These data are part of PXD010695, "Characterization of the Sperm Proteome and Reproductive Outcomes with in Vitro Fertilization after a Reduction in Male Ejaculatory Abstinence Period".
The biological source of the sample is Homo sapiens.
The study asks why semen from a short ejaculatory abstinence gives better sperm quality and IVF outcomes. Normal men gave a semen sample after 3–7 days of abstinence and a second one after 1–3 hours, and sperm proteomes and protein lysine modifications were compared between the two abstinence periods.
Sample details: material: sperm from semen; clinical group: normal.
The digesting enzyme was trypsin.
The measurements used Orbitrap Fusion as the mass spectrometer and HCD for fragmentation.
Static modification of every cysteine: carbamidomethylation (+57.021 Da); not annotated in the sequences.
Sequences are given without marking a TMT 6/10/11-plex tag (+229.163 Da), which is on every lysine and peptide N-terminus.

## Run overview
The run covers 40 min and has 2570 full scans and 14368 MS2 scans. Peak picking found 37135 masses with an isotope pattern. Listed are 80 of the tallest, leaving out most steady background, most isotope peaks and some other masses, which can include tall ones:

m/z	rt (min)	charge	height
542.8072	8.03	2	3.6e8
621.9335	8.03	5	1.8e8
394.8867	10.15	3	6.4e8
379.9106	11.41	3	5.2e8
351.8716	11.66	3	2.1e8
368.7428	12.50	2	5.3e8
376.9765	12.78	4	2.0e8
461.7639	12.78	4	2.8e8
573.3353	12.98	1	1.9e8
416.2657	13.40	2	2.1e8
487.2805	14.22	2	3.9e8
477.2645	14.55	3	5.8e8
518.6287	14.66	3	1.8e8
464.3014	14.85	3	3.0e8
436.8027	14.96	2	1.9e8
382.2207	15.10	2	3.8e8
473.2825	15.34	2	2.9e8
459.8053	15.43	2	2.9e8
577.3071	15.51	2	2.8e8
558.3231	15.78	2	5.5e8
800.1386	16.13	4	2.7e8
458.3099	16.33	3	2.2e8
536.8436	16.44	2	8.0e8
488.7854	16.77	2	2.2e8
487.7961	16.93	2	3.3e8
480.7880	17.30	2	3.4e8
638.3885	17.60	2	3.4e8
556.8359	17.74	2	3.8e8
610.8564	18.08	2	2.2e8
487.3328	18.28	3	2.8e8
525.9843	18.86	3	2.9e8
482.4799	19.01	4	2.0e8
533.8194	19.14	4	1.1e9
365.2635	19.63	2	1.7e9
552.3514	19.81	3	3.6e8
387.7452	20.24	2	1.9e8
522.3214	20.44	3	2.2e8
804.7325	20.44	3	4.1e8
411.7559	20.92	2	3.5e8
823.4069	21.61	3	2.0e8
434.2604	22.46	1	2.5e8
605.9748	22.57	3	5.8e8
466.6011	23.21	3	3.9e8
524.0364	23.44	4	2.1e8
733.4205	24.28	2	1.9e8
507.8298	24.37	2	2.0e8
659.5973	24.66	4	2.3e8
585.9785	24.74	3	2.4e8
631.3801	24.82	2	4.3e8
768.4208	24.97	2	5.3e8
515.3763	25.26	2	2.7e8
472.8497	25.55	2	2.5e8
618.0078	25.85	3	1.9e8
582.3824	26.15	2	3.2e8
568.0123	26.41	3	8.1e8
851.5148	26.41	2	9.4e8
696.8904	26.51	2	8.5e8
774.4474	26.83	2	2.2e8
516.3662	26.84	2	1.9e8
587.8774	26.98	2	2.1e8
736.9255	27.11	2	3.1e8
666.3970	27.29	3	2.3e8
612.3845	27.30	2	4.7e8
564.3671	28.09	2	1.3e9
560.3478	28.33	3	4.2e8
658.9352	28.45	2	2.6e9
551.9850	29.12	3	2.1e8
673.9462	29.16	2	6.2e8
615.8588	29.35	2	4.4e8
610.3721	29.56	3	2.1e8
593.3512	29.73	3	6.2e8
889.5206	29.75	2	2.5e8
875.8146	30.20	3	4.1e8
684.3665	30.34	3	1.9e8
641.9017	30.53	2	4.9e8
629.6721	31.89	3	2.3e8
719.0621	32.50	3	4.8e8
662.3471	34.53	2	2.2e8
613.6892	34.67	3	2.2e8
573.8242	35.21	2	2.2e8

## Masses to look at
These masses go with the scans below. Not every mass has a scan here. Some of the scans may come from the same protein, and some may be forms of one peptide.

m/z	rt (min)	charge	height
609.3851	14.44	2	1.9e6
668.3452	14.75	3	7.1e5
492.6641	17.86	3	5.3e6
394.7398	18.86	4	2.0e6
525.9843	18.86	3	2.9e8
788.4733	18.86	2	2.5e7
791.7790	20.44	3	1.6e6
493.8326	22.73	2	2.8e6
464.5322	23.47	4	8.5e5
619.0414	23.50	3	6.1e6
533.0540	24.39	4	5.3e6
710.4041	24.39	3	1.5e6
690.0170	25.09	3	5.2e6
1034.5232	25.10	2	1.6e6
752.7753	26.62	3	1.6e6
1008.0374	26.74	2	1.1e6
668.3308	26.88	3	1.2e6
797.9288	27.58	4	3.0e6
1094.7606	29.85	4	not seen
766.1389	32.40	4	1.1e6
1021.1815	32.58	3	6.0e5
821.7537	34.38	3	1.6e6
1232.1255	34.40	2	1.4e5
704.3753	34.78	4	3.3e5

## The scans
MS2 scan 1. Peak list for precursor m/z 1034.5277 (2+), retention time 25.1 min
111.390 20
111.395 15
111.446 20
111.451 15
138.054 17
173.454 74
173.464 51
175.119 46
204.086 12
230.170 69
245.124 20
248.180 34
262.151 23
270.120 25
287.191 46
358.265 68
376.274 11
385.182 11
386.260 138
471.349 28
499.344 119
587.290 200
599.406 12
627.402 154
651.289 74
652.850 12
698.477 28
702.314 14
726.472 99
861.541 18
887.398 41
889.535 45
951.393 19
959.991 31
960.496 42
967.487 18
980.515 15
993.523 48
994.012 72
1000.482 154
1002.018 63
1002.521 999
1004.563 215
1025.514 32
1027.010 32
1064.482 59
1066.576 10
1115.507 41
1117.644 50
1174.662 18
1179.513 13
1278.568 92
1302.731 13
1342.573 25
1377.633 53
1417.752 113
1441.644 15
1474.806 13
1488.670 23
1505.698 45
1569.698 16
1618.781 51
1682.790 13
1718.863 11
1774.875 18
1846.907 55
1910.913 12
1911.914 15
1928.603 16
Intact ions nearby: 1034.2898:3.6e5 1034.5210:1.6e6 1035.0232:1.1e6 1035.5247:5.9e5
Leading candidate: GVIQVYDLGQDGQGM(+15.99)SR
Posterior probability: 0.90
Source protein: Nuclear pore complex protein Nup155 (NUP155, O75694)
Marked peaks: 175.119 is y1, 230.170 is whole tag, 245.124 is y2-17, 262.151 is y2, 287.191 is b1, 358.265 is a2, 386.260 is b2, 471.349 is a3, 499.344 is b3, 587.290 is y6-64, 599.406 is a4, 627.402 is b4, 651.289 is y6, 698.477 is a5, 702.314 is y7-64, 726.472 is b5, 861.541 is a6, 887.398 is y9-64, 889.535 is b6, 951.393 is y9, 1000.482 is y10-64, 1002.521 is prec-64^2+, 1004.563 is b7, 1025.514 is prec-18^2+, 1064.482 is y10, 1115.507 is y11-64, 1117.644 is b8, 1174.662 is b9, 1179.513 is y11, 1278.568 is y12-64, 1302.731 is b10, 1342.573 is y12, 1377.633 is y13-64, 1417.752 is b11, 1441.644 is y13, 1505.698 is y14-64, 1569.698 is y14, 1618.781 is y15-64, 1682.790 is y15

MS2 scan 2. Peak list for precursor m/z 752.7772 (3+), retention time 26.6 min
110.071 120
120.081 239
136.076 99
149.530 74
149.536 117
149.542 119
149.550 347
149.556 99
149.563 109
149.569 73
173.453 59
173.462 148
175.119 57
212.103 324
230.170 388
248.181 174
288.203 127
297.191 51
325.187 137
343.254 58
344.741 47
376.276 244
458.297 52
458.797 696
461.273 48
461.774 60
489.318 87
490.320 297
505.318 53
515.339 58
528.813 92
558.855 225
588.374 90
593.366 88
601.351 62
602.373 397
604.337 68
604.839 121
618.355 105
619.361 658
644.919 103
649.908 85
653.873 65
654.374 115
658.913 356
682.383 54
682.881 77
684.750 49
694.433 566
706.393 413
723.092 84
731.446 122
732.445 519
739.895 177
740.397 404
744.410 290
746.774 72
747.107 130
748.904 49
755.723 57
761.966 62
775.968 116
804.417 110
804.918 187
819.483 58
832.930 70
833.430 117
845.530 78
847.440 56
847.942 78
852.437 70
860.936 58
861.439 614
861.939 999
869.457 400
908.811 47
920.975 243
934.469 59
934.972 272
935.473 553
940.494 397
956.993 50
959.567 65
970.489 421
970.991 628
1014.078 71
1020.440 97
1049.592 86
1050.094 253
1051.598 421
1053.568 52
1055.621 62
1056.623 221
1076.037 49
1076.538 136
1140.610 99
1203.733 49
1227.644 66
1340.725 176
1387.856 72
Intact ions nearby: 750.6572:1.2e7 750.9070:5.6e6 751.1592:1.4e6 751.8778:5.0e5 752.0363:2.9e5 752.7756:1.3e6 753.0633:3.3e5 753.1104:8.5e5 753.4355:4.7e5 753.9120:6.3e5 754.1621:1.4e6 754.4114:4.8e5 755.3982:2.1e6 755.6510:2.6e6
Leading candidate: TKLDLSSLAYSGKDA
Posterior probability: 0.99
Source protein: Frataxin, mitochondrial (FXN, Q16595)
Marked peaks: 136.076 is Y immonium, 230.170 is whole tag, 344.741 is b2^2+, 458.797 is b4^2+, 515.339 is b5^2+, 558.855 is b6^2+, 593.366 is b7-18^2+, 601.351 is y4-18, 602.373 is b7^2+, 619.361 is y4, 649.908 is b8-18^2+, 658.913 is b8^2+, 694.433 is b9^2+, 706.393 is y5, 746.774 is prec-18^3+, 747.107 is prec-18^3+ iso1, 775.968 is b10^2+, 819.483 is b11^2+, 852.437 is y6-17, 869.457 is y6, 940.494 is y7, 1140.610 is y9, 1203.733 is b7, 1227.644 is y10, 1340.725 is y11, 1387.856 is b9

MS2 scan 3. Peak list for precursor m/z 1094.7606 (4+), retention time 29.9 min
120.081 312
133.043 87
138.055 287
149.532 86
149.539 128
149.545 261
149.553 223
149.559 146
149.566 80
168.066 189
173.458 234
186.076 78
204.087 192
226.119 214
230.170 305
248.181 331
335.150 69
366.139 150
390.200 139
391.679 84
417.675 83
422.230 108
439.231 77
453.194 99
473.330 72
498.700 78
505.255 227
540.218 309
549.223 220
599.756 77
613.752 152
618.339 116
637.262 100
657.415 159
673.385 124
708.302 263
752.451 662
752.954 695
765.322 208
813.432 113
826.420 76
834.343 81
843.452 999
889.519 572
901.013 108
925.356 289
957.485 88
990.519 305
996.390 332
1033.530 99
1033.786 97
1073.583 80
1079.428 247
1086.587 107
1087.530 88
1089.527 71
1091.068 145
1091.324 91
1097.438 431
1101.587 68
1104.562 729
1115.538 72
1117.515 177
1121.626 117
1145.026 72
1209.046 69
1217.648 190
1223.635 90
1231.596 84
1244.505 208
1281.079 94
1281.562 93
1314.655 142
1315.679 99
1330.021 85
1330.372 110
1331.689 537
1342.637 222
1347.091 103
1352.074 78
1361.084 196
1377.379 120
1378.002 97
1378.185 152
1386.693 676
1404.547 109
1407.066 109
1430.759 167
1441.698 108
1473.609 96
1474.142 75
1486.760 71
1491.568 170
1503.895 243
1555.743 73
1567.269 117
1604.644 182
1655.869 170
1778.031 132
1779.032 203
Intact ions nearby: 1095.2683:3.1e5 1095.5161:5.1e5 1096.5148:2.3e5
Leading candidate: CCSAGCATFCSLPNDKEGSCPQVNINFPQLGLCR
Posterior probability: 0.99
Source protein: WAP four-disulfide core domain protein 2 (WFDC2, Q14508)
Marked peaks: 120.081 is F immonium, 133.043 is C(cam) immonium, 226.119 is internal-PQ, 230.170 is whole tag, 335.150 is y2, 390.200 is b1, 422.230 is y7^2+, 439.231 is internal-PQVN, 505.255 is y4, 618.339 is y5, 637.262 is b3, 708.302 is b4, 765.322 is b5, 813.432 is internal-PNDKE, 826.420 is y7-17, 843.452 is y7, 925.356 is b6, 990.519 is y8, 996.390 is b7, 1079.428 is b8-18, 1087.530 is y9-17, 1097.438 is b8, 1104.562 is y9, 1209.046 is b17^2+, 1217.648 is y10, 1223.635 is y19^2+, 1244.505 is b9, 1281.079 is b19^2+, 1314.655 is y11-17, 1331.689 is y11, 1352.074 is b20-18^2+, 1361.084 is b20^2+, 1378.185 is y22-17^2+, 1386.693 is y22^2+, 1404.547 is b10, 1430.759 is y12, 1486.760 is y24^2+, 1491.568 is b11, 1604.644 is b12, 1655.869 is y14

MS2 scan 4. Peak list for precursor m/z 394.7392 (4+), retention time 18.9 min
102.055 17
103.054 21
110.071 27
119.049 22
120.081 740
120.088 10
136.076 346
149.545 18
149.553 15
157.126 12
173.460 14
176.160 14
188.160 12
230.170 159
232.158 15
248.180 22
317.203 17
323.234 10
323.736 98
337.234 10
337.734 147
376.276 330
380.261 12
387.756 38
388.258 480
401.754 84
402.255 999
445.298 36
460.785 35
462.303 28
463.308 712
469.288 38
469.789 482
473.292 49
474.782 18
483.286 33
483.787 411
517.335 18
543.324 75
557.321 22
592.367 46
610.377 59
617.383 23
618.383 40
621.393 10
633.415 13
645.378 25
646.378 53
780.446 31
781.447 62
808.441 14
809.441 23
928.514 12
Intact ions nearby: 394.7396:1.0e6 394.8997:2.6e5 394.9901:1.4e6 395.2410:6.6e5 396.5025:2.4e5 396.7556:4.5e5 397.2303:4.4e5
Leading candidate: SKEYFSK
Posterior probability: 0.99
Source protein: Peroxiredoxin-1 (PRDX1, Q06830) (or a close relative)
Marked peaks: 102.055 is E immonium, 120.081 is F immonium, 136.076 is Y immonium, 230.170 is whole tag, 232.158 is y2^2+, 317.203 is b1, 337.734 is b2^2+, 376.276 is y1, 402.255 is b3^2+, 445.298 is y2-18, 463.308 is y2, 474.782 is b4-18^2+, 483.787 is b4^2+, 557.321 is b5^2+, 592.367 is y3-18, 610.377 is y3

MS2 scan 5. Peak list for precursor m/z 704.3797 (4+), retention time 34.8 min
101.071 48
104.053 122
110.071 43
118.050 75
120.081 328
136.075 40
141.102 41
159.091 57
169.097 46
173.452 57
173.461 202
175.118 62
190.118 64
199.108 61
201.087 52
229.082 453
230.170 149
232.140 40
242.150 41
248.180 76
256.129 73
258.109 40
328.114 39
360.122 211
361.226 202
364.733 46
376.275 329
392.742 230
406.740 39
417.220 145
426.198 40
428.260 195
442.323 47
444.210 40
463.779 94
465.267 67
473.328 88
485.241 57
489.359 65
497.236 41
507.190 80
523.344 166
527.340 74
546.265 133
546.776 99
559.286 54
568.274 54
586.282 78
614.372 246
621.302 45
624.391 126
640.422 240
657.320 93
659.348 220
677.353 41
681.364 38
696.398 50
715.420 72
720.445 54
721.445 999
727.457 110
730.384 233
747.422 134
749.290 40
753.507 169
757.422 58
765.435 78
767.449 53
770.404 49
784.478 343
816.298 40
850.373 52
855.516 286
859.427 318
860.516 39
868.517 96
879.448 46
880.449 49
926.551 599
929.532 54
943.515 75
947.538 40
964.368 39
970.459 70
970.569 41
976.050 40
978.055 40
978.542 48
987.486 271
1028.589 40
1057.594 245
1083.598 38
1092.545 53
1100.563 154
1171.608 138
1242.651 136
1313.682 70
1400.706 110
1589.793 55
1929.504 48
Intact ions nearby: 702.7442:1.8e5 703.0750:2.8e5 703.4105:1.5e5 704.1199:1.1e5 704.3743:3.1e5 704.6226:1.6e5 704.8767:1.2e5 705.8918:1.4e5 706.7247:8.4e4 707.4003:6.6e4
Leading candidate: PSSLLGAAMPASTSAAALQEALENAGR at M+1
Posterior probability: 0.90
Source protein: Nuclear pore complex protein Nup155 (NUP155, O75694)
Marked peaks: 101.071 is Q immonium, 104.053 is M immonium, 175.118 is y1, 230.170 is whole tag, 232.140 is y2, 242.150 is internal-LGA, 256.129 is internal-PAS, 417.220 is y4, 444.210 is internal-PASTS, 485.241 is y9-18^2+, 546.265 is y5, 614.372 is b4, 659.348 is y6, 727.457 is b5, 730.384 is y7, 784.478 is b6, 855.516 is b7, 859.427 is y8, 926.551 is b8, 970.459 is y9-17, 987.486 is y9, 1057.594 is b9, 1100.563 is y10, 1171.608 is y11, 1242.651 is y12, 1313.682 is y13, 1400.706 is y14

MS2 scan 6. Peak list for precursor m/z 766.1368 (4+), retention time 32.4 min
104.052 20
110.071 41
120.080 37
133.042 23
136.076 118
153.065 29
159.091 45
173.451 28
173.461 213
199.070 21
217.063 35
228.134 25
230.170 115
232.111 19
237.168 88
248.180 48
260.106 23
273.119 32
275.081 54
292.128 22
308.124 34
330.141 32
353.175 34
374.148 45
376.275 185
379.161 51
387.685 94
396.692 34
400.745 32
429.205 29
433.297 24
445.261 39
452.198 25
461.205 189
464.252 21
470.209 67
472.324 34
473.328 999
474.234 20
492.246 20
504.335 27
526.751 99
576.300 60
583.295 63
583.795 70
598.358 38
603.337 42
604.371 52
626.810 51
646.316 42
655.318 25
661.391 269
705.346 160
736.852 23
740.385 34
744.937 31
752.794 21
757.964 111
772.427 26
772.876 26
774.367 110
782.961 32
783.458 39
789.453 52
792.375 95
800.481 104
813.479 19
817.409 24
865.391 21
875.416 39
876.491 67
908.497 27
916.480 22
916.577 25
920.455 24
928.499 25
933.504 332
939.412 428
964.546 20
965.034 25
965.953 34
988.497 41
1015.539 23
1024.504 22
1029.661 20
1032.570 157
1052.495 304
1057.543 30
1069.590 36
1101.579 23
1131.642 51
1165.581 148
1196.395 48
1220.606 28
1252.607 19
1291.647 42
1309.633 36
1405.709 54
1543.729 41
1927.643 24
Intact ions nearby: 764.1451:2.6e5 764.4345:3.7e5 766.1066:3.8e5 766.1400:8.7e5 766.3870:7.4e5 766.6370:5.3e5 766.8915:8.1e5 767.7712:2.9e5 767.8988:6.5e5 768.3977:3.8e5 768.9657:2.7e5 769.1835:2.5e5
Leading candidate: SQMESM(+15.99)LISGYALNCVVGSQGMPK
Posterior probability: 0.99
Source protein: T-complex protein 1 subunit alpha (TCP1, P17987)
Marked peaks: 104.052 is M immonium, 133.042 is C(cam) immonium, 136.076 is Y immonium, 228.134 is internal-LN, 230.170 is whole tag, 232.111 is internal-QM-28, 237.168 is y2^2+, 260.106 is internal-QM, 273.119 is internal-GSQ, 275.081 is internal-NC, 292.128 is internal-GYA, 308.124 is internal-SGY, 330.141 is internal-GSQG, 374.148 is internal-NCV, 376.275 is y1, 379.161 is internal-SGYA, 445.261 is b2, 473.328 is y2, 576.300 is b3, 604.371 is y3, 661.391 is y4, 705.346 is b4, 772.427 is y5-17, 774.367 is b5-18, 789.453 is y5, 792.375 is b5, 875.416 is b6-64, 916.480 is y7-17, 933.504 is y7, 939.412 is b6, 988.497 is b7-64, 1015.539 is y8-17, 1024.504 is a7, 1032.570 is y8, 1052.495 is b7, 1101.579 is b8-64, 1131.642 is y9, 1165.581 is b8, 1252.607 is b9, 1309.633 is b10, 1405.709 is y11, 1543.729 is b12

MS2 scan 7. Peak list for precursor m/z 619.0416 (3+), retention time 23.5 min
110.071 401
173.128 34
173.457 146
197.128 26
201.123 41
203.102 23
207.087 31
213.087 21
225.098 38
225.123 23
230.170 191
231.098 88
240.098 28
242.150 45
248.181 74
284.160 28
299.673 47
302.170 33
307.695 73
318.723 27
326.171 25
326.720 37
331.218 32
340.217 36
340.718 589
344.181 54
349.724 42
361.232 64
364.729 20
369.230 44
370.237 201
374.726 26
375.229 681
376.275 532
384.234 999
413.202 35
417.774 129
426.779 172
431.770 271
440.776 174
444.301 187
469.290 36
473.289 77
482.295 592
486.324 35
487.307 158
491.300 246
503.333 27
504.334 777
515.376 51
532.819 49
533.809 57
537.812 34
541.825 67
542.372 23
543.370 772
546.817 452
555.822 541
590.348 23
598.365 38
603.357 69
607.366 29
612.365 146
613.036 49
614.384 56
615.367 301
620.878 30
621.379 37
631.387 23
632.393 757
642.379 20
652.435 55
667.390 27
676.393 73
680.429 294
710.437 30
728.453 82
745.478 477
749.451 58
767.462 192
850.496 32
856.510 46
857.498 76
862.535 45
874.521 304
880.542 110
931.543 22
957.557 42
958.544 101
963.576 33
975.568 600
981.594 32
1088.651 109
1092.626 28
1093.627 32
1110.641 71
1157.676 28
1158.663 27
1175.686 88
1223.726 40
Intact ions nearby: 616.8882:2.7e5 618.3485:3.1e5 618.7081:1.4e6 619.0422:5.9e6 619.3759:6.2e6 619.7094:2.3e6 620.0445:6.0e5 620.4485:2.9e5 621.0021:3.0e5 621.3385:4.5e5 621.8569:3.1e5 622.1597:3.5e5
Leading candidate: TLVHSITELQQK
Posterior probability: 0.99
Source protein: Transmembrane and coiled-coil domain-containing protein 5A (TMCO5A, Q8N6Q1)
Marked peaks: 110.071 is H immonium, 173.128 is internal-SI-28, 201.123 is internal-SI, 203.102 is internal-TE-28, 207.087 is internal-HS-18, 213.087 is internal-TE-18, 225.098 is internal-HS, 230.170 is whole tag, 231.098 is internal-TE, 242.150 is internal-LQ, 284.160 is internal-SIT-18, 302.170 is internal-SIT, 326.171 is internal-ITE-18, 331.218 is b1, 340.718 is b4^2+, 344.181 is internal-ITE, 364.729 is y4-17^2+, 375.229 is b5-18^2+, 376.275 is y1, 384.234 is b5^2+, 431.770 is b6-18^2+, 440.776 is b6^2+, 444.301 is b2, 482.295 is b7-18^2+, 486.324 is y2-18, 487.307 is y2-17, 491.300 is b7^2+, 504.334 is y2, 515.376 is a3, 543.370 is b3, 546.817 is b8-18^2+, 555.822 is b8^2+, 603.357 is b9-18^2+, 612.365 is b9^2+, 613.036 is prec-18^3+, 614.384 is y3-18, 615.367 is y3-17, 632.393 is y3, 652.435 is a4, 667.390 is b10-18^2+, 676.393 is b10^2+, 680.429 is b4, 728.453 is y4-17, 745.478 is y4, 749.451 is b5-18, 767.462 is b5, 856.510 is y5-18, 857.498 is y5-17, 862.535 is b6-18, 874.521 is y5, 880.542 is b6, 957.557 is y6-18, 958.544 is y6-17, 963.576 is b7-18, 975.568 is y6, 981.594 is b7, 1088.651 is y7, 1092.626 is b8-18, 1093.627 is b8-18 iso1, 1110.641 is b8, 1157.676 is y8-18, 1158.663 is y8-17, 1175.686 is y8, 1223.726 is b9

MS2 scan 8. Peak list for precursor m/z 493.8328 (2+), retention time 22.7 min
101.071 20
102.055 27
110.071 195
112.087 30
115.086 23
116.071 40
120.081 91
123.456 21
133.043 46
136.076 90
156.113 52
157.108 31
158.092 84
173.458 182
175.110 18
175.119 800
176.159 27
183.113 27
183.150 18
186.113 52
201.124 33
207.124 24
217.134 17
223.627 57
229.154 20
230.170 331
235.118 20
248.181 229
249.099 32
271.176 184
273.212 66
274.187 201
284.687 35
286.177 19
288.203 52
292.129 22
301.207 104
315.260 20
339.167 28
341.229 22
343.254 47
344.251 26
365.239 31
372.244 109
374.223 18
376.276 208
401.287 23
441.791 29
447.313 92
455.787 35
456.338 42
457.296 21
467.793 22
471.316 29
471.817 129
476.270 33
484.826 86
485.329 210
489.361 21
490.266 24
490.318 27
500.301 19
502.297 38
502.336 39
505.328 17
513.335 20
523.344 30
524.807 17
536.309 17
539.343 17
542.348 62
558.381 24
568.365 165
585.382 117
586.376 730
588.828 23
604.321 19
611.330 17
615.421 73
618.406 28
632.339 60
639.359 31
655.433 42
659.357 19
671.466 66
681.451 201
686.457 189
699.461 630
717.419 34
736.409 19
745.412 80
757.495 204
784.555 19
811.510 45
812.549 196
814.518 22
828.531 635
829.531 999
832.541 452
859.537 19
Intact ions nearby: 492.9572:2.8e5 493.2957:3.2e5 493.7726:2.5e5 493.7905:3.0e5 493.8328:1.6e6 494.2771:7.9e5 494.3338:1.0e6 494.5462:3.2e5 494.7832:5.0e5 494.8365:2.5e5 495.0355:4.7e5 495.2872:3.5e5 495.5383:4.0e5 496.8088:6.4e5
Leading candidate: AALTIIR
Posterior probability: 0.50
Not ruled out: AAITILR 0.50
Source protein: T-complex protein 1 subunit alpha (TCP1, P17987) (or a close relative)
Marked peaks, assuming the first: 112.087 is R-17 immonium, 157.108 is y1-18, 158.092 is y1-17, 175.119 is y1, 230.170 is whole tag, 271.176 is y2-17, 273.212 is a1, 286.177 is internal-ALT, 288.203 is y2, 301.207 is b1, 344.251 is a2, 372.244 is b2, 401.287 is y3, 484.826 is prec-18^2+, 485.329 is b3, 502.336 is y4, 558.381 is a4, 568.365 is b4-18, 586.376 is b4, 615.421 is y5, 671.466 is a5, 681.451 is b5-18, 686.457 is y6, 699.461 is b5, 784.555 is a6, 812.549 is b6

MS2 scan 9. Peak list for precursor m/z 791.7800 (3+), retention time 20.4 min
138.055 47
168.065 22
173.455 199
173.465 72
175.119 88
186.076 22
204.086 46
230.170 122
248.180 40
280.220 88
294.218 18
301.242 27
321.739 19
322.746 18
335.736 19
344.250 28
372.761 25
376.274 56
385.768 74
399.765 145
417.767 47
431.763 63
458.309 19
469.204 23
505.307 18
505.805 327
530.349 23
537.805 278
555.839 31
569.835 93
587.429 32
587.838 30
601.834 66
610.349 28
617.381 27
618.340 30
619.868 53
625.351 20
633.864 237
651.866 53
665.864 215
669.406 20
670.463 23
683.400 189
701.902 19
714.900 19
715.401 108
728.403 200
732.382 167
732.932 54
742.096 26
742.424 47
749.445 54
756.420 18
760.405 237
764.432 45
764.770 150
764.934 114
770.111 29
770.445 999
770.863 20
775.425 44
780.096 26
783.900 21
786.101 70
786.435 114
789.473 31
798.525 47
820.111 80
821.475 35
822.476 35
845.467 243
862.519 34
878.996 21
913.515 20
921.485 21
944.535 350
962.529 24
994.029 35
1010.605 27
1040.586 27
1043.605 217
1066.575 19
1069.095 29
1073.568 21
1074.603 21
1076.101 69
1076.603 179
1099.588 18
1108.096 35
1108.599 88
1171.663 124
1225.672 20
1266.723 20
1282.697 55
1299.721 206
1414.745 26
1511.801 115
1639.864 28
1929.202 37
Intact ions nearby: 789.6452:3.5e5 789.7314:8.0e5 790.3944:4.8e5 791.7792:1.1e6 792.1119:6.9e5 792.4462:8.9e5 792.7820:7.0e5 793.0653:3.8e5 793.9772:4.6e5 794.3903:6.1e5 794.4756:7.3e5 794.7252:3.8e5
Leading candidate: KM(+15.99)QPDQQVVINCAIVR
Posterior probability: 0.99
Source protein: Vasodilator-stimulated phosphoprotein (VASP, P50552)
Marked peaks: 175.119 is y1, 230.170 is whole tag, 294.218 is b1^2+, 431.763 is b3^2+, 458.309 is y4, 469.204 is internal-QPDQ, 537.805 is b5^2+, 587.429 is b1, 601.834 is b6^2+, 618.340 is y5, 665.864 is b7^2+, 670.463 is b2-64, 715.401 is b8^2+, 732.382 is y6, 756.420 is b9-17^2+, 764.934 is b9^2+, 770.445 is prec-64^3+, 786.101 is prec-17^3+, 786.435 is prec-17^3+ iso1, 798.525 is b3-64, 821.475 is b10^2+, 845.467 is y7, 862.519 is b3, 944.535 is y8, 994.029 is b13^2+, 1010.605 is b5-64, 1043.605 is y9, 1074.603 is b5, 1171.663 is y10, 1266.723 is b7-64, 1282.697 is y11-17, 1299.721 is y11, 1414.745 is y12, 1511.801 is y13, 1639.864 is y14

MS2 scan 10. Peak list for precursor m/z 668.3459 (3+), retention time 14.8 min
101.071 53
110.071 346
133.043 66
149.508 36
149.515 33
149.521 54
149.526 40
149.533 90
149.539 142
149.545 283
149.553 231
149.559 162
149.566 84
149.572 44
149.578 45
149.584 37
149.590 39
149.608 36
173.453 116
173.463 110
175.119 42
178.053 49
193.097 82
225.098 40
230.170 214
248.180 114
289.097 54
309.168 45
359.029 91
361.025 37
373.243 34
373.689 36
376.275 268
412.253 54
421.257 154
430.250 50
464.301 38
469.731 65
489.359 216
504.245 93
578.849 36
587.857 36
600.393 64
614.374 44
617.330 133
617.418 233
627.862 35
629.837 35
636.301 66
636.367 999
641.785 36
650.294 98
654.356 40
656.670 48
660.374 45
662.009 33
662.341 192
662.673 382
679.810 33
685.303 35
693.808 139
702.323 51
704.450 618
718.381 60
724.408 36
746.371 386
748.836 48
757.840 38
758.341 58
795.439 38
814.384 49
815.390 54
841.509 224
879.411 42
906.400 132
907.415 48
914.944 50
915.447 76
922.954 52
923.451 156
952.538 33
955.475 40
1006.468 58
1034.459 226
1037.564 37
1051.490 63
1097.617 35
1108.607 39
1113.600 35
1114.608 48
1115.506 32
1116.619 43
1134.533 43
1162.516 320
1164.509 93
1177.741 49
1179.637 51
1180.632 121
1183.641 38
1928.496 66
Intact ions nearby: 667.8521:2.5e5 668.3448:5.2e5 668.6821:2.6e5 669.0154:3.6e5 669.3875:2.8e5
Leading candidate: NCLECQQHSQLK
Posterior probability: 0.99
Source protein: Lipopolysaccharide-responsive and beige-like anchor protein (LRBA, P50851)
Marked peaks: 101.071 is Q immonium, 110.071 is H immonium, 133.043 is C(cam) immonium, 225.098 is internal-HS, 230.170 is whole tag, 289.097 is internal-CQ, 376.275 is y1, 412.253 is y5-18^2+, 421.257 is y5^2+, 489.359 is y2, 504.245 is b2, 600.393 is y3-17, 617.330 is b3, 617.418 is y3, 641.785 is b8-17^2+, 650.294 is b8^2+, 662.341 is prec-18^3+, 662.673 is prec-17^3+, 693.808 is b9^2+, 704.450 is y4, 746.371 is b4, 748.836 is b10-18^2+, 757.840 is b10^2+, 758.341 is b10^2+ iso1, 814.384 is b11^2+, 841.509 is y5, 906.400 is b5, 952.538 is y6-17, 1006.468 is a6, 1034.459 is b6, 1097.617 is y7, 1162.516 is b7

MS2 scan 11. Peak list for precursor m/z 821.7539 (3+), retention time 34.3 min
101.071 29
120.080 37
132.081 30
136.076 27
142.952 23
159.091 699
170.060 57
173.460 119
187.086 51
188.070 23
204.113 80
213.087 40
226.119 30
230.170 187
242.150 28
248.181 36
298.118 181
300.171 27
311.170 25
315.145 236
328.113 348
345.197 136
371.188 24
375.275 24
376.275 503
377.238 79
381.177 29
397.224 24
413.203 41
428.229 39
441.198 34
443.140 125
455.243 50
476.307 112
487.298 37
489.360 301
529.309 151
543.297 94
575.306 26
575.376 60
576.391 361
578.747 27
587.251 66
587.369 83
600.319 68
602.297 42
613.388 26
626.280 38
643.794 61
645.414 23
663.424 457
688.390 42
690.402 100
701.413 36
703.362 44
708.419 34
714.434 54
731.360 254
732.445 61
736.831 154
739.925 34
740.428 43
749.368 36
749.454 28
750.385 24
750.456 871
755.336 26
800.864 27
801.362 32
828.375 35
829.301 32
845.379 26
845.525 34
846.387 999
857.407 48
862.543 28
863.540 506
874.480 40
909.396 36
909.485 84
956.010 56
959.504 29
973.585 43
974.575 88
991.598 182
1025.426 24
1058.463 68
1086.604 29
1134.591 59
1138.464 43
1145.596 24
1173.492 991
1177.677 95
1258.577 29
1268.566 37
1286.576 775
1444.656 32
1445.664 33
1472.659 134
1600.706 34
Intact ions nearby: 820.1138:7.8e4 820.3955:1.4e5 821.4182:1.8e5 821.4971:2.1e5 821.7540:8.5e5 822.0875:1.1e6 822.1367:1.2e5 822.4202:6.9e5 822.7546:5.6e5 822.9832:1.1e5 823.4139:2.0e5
Leading candidate: DPTGMDPDDIWQLSSSLK
Posterior probability: 0.99
Source protein: Signal peptidase complex subunit 2 (SPCS2, Q15005)
Marked peaks: 101.071 is Q immonium, 159.091 is W immonium, 213.087 is internal-DP, 230.170 is whole tag, 242.150 is internal-QL, 300.171 is internal-IW, 315.145 is internal-WQ, 328.113 is internal-DPD, 345.197 is b1, 376.275 is y1, 428.229 is internal-IWQ, 441.198 is internal-PDDI, 443.140 is internal-DPDD, 487.298 is y7-18^2+, 489.360 is y2, 543.297 is b3, 576.391 is y3, 600.319 is b4, 645.414 is y4-18, 663.424 is y4, 703.362 is a5, 731.360 is b5, 732.445 is y5-18, 750.456 is y5, 755.336 is internal-PDDIWQ, 828.375 is b6-18, 845.525 is y6-18, 846.387 is b6, 863.540 is y6, 973.585 is y7-18, 974.575 is y7-17, 991.598 is y7, 1058.463 is b8, 1173.492 is b9, 1177.677 is y8, 1258.577 is a10, 1268.566 is b10-18, 1286.576 is b10, 1444.656 is a11, 1445.664 is a11 iso1, 1472.659 is b11, 1600.706 is b12

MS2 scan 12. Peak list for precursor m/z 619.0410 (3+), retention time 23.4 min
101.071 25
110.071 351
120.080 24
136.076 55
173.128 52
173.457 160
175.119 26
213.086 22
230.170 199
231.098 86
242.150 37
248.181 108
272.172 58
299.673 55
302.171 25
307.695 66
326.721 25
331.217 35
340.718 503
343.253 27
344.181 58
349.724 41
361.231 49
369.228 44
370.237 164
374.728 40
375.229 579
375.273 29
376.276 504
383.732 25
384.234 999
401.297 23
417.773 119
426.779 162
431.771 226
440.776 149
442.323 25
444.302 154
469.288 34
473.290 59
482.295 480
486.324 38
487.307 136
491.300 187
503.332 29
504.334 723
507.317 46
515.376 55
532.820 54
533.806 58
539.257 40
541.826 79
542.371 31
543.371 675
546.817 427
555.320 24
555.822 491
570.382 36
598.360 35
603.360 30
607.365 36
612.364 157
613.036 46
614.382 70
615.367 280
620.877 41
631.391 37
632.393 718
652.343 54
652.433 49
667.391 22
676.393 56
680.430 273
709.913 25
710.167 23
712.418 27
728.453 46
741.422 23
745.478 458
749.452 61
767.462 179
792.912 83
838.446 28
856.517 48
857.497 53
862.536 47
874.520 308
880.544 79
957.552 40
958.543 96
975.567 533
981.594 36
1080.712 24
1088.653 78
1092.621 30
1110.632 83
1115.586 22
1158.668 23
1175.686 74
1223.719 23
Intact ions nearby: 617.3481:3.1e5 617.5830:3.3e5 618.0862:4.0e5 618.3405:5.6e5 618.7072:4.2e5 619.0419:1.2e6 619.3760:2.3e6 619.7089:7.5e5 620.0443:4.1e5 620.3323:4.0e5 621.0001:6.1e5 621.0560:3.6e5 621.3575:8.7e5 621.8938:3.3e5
Same precursor as scan 7 and at about the same time. Recurring here: that scan's y1, y2, y3, y4, y5, y6, y7 and y8.
Leading candidate: TLVHSITELQQK
Posterior probability: 0.99
Source protein: Transmembrane and coiled-coil domain-containing protein 5A (TMCO5A, Q8N6Q1)
Marked peaks: 101.071 is Q immonium, 110.071 is H immonium, 213.086 is internal-TE-18, 230.170 is whole tag, 231.098 is internal-TE, 242.150 is internal-LQ, 302.171 is internal-SIT, 331.217 is b1, 340.718 is b4^2+, 344.181 is internal-ITE, 375.229 is b5-18^2+, 376.276 is y1, 384.234 is b5^2+, 431.771 is b6-18^2+, 440.776 is b6^2+, 444.302 is b2, 482.295 is b7-18^2+, 486.324 is y2-18, 487.307 is y2-17, 491.300 is b7^2+, 504.334 is y2, 515.376 is a3, 543.371 is b3, 546.817 is b8-18^2+, 555.822 is b8^2+, 603.360 is b9-18^2+, 612.364 is b9^2+, 613.036 is prec-18^3+, 614.382 is y3-18, 615.367 is y3-17, 632.393 is y3, 652.433 is a4, 667.391 is b10-18^2+, 676.393 is b10^2+, 680.430 is b4, 728.453 is y4-17, 745.478 is y4, 749.452 is b5-18, 767.462 is b5, 856.517 is y5-18, 857.497 is y5-17, 862.536 is b6-18, 874.520 is y5, 880.544 is b6, 957.552 is y6-18, 958.543 is y6-17, 975.567 is y6, 981.594 is b7, 1088.653 is y7, 1092.621 is b8-18, 1110.632 is b8, 1158.668 is y8-17, 1175.686 is y8, 1223.719 is b9

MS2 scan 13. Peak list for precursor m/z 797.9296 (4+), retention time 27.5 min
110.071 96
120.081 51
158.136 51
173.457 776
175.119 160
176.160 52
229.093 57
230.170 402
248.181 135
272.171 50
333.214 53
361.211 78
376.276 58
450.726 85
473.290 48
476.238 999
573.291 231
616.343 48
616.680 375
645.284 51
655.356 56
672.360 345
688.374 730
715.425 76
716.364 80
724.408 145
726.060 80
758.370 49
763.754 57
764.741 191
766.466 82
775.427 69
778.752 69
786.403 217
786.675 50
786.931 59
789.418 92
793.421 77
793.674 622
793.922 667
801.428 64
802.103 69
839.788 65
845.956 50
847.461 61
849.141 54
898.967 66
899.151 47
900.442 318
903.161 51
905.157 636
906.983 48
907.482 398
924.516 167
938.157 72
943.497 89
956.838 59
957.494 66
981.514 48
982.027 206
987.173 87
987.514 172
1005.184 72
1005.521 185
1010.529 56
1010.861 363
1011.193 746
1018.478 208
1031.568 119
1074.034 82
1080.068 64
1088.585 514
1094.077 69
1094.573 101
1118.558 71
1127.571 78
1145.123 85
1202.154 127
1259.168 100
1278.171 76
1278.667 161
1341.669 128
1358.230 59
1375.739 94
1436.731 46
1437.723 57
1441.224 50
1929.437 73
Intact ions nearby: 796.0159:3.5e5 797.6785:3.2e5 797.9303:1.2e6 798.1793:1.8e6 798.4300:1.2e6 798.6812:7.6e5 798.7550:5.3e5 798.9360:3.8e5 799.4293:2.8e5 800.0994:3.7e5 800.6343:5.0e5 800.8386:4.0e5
Leading candidate: MDPVNNINVDKDKPYLYCFR
Posterior probability: 0.99
Source protein: Lipopolysaccharide-responsive and beige-like anchor protein (LRBA, P50851)
Marked peaks: 120.081 is F immonium, 175.119 is y1, 229.093 is internal-NN, 230.170 is whole tag, 333.214 is a1, 361.211 is b1, 473.290 is internal-DK, 476.238 is b2, 573.291 is b3, 616.680 is y10^3+, 645.284 is y4, 672.360 is b4, 688.374 is y8^2+, 724.408 is b13^3+, 726.060 is y13^3+, 758.370 is y5, 763.754 is y14^3+, 786.403 is b5, 793.421 is prec-18^4+, 793.674 is prec-17^4+, 793.922 is prec-17^4+ iso1, 839.788 is y16^3+, 898.967 is b12-17^2+, 900.442 is b6, 903.161 is b17^3+, 905.157 is y18^3+, 907.482 is b12^2+, 924.516 is y10^2+, 943.497 is y19^3+, 982.027 is y11^2+, 1005.521 is b19^3+, 1018.478 is y7, 1031.568 is y12^2+, 1080.068 is y13-17^2+, 1088.585 is y13^2+, 1127.571 is b8, 1145.123 is y14^2+, 1202.154 is y15^2+, 1259.168 is y16^2+, 1341.669 is b10, 1375.739 is y8

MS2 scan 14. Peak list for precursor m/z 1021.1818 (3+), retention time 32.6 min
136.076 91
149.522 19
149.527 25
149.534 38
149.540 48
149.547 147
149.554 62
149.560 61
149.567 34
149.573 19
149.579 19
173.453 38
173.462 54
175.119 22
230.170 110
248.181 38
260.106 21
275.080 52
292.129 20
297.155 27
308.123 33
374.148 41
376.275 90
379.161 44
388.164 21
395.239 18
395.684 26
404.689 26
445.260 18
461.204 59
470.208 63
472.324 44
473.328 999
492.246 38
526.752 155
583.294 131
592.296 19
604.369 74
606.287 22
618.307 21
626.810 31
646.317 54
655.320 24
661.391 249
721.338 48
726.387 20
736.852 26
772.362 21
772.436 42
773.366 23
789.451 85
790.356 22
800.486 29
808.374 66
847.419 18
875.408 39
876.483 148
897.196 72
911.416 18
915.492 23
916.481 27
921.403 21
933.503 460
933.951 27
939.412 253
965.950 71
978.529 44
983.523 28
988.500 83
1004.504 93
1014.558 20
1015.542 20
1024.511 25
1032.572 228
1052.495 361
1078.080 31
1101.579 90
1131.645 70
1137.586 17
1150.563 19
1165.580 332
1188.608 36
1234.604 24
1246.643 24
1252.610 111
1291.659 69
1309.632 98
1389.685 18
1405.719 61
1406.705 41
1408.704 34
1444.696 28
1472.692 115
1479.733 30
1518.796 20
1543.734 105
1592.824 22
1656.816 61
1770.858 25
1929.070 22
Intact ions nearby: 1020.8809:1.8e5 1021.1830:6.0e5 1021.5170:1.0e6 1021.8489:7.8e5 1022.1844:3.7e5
The same neutral mass as scan 6, at another charge and at about the same time. A modification may sit on another residue here, which would move the fragments between the two sites. Recurring here: that scan's y2, y3, y4, y5, y7, y8, y9 and y11.
Leading candidate: SQM(+15.99)ESMLISGYALNCVVGSQGMPK
Posterior probability: 0.99
Source protein: T-complex protein 1 subunit alpha (TCP1, P17987)
Marked peaks: 136.076 is Y immonium, 230.170 is whole tag, 260.106 is internal-CV, 275.080 is internal-NC, 292.129 is internal-GYA, 308.123 is internal-SGY, 374.148 is internal-NCV, 376.275 is y1, 379.161 is internal-SGYA, 388.164 is internal-LNC, 445.260 is b2, 461.204 is internal-ESML, 473.328 is y2, 592.296 is b3, 604.369 is y3, 661.391 is y4, 721.338 is b4, 789.451 is y5, 790.356 is b5-18, 808.374 is b5, 875.408 is b6-64, 876.483 is y6, 911.416 is a6, 915.492 is y7-18, 916.481 is y7-17, 921.403 is b6-18, 933.503 is y7, 939.412 is b6, 988.500 is b7-64, 1014.558 is y8-18, 1015.542 is y8-17, 1032.572 is y8, 1052.495 is b7, 1101.579 is b8-64, 1131.645 is y9, 1137.586 is a8, 1165.580 is b8, 1188.608 is b9-64, 1234.604 is b9-18, 1252.610 is b9, 1291.659 is y10, 1309.632 is b10, 1405.719 is y11, 1408.704 is b11-64, 1444.696 is a11, 1472.692 is b11, 1479.733 is b12-64, 1518.796 is y12, 1543.734 is b12, 1592.824 is b13-64, 1656.816 is b13, 1770.858 is b14

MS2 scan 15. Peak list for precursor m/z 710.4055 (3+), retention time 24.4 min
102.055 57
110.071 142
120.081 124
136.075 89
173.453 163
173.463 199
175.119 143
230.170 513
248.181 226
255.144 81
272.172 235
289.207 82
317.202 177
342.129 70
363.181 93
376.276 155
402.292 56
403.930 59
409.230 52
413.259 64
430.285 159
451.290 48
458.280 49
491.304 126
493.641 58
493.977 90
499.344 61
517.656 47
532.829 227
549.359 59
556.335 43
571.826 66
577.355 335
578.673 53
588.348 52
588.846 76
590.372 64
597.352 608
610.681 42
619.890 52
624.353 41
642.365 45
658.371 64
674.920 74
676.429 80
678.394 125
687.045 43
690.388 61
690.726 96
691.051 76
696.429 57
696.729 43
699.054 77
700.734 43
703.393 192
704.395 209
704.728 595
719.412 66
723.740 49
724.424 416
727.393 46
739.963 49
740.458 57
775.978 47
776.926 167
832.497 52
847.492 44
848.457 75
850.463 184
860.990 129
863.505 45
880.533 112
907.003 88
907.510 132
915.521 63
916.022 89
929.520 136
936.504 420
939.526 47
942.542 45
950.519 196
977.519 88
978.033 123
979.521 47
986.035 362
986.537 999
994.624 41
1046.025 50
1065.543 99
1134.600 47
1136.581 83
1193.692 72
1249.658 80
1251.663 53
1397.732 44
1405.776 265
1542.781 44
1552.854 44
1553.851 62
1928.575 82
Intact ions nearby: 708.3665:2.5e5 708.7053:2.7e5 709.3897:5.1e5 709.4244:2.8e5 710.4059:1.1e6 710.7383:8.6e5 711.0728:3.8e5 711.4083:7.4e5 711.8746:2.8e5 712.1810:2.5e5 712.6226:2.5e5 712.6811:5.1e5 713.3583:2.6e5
Leading candidate: SLFFPDEAINKHPR
Posterior probability: 0.99
Source protein: Glutamate--cysteine ligase catalytic subunit (GCLC, P48506)
Marked peaks: 102.055 is E immonium, 110.071 is H immonium, 120.081 is F immonium, 175.119 is y1, 230.170 is whole tag, 255.144 is y2-17, 272.172 is y2, 289.207 is a1, 317.202 is b1, 342.129 is internal-PDE, 402.292 is a2, 409.230 is y3, 430.285 is b2, 532.829 is y7^2+, 549.359 is a3, 577.355 is b3, 588.348 is y8-18^2+, 597.352 is y8^2+, 696.429 is a4, 703.393 is y10^2+, 704.395 is prec-18^3+, 704.728 is prec-17^3+, 724.424 is b4, 776.926 is y11^2+, 850.463 is y12^2+, 860.990 is b11^2+, 863.505 is y5-17, 880.533 is y5, 907.003 is y13^2+, 907.510 is y13^2+ iso1, 929.520 is b12^2+, 936.504 is b6, 978.033 is b13^2+, 1065.543 is b7, 1136.581 is b8, 1193.692 is y8, 1249.658 is b9, 1405.776 is y10, 1552.854 is y11, 1553.851 is y11 iso1

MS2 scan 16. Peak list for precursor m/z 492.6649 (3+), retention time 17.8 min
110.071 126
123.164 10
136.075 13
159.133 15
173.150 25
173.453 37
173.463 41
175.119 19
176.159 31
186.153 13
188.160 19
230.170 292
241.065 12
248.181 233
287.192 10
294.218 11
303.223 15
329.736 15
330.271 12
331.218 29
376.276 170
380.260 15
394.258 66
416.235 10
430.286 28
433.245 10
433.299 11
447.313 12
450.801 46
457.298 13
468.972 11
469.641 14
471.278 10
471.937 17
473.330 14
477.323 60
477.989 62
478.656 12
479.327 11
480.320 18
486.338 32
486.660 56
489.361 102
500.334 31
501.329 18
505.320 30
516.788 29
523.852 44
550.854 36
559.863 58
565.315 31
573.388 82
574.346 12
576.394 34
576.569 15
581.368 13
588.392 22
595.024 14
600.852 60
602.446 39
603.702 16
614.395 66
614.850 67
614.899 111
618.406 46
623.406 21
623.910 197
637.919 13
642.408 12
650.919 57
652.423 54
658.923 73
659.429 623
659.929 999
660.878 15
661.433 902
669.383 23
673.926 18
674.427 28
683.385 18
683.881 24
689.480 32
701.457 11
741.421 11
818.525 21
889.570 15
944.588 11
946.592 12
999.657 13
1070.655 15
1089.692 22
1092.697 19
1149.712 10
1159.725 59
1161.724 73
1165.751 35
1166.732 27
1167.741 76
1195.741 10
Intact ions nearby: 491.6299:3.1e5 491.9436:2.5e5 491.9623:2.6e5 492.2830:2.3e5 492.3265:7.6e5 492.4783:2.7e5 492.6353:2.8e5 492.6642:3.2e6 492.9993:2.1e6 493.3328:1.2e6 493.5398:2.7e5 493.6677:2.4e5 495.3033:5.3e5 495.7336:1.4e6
Leading candidate: AKELVTK
Posterior probability: 0.90
Source protein: Melanoma-associated antigen 4 (MAGEA4, P43358)
Marked peaks: 230.170 is whole tag, 329.736 is b2^2+, 376.276 is y1, 394.258 is b3^2+, 450.801 is b4^2+, 477.323 is y2, 486.660 is prec-18^3+, 500.334 is b5^2+, 550.854 is b6^2+, 576.394 is y3, 588.392 is y6^2+, 689.480 is y4, 818.525 is y5, 999.657 is b5

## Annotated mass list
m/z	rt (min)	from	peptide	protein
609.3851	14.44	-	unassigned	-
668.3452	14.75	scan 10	NCLECQQHSQLK	LRBA
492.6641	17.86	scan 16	AKELVTK	MAGEA4
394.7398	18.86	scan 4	SKEYFSK	PRDX1 (or a close relative)
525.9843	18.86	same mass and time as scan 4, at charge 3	SKEYFSK	PRDX1 (or a close relative)
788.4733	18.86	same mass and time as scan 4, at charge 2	SKEYFSK	PRDX1 (or a close relative)
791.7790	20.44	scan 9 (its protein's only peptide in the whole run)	KM(+15.99)QPDQQVVINCAIVR	VASP (rests on one peptide)
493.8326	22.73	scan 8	AALTIIR (I or L uncertain)	TCP1 (or a close relative)
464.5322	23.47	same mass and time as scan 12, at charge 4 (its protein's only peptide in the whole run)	TLVHSITELQQK	TMCO5A (rests on one peptide)
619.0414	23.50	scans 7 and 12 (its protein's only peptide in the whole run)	TLVHSITELQQK	TMCO5A (rests on one peptide)
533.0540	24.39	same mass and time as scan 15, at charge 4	SLFFPDEAINKHPR	GCLC
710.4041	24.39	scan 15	SLFFPDEAINKHPR	GCLC
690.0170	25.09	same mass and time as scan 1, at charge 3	GVIQVYDLGQDGQGM(+15.99)SR	NUP155
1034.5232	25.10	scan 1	GVIQVYDLGQDGQGM(+15.99)SR	NUP155
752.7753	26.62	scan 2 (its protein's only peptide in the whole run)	TKLDLSSLAYSGKDA	FXN (rests on one peptide)
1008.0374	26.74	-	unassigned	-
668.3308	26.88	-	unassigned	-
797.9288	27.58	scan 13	MDPVNNINVDKDKPYLYCFR	LRBA
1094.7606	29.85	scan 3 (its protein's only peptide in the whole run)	CCSAGCATFCSLPNDKEGSCPQVNINFPQLGLCR	WFDC2 (rests on one peptide)
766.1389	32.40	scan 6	SQMESM(+15.99)LISGYALNCVVGSQGMPK	TCP1
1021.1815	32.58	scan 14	SQM(+15.99)ESMLISGYALNCVVGSQGMPK	TCP1
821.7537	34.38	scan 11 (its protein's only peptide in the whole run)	DPTGMDPDDIWQLSSSLK	SPCS2 (rests on one peptide)
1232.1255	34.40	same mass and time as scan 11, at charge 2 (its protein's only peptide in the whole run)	DPTGMDPDDIWQLSSSLK	SPCS2 (rests on one peptide)
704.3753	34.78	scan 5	PSSLLGAAMPASTSAAALQEALENAGR at M+1	NUP155

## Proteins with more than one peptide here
- Scans 1 and 5: 2 peptides of Nuclear pore complex protein Nup155 (NUP155, O75694). These scans cover residues 2-28 and 298-314 of its 1391 residues.
- Scans 6, 8 and 14: 2 peptides of T-complex protein 1 subunit alpha (TCP1, P17987). These scans cover residues 204-227 and 520-526 of its 556 residues. 1 of the peptides could also come from a close relative.
- Scans 10 and 13: 2 peptides of Lipopolysaccharide-responsive and beige-like anchor protein (LRBA, P50851). These scans cover residues 239-258 and 1454-1465 of its 2863 residues.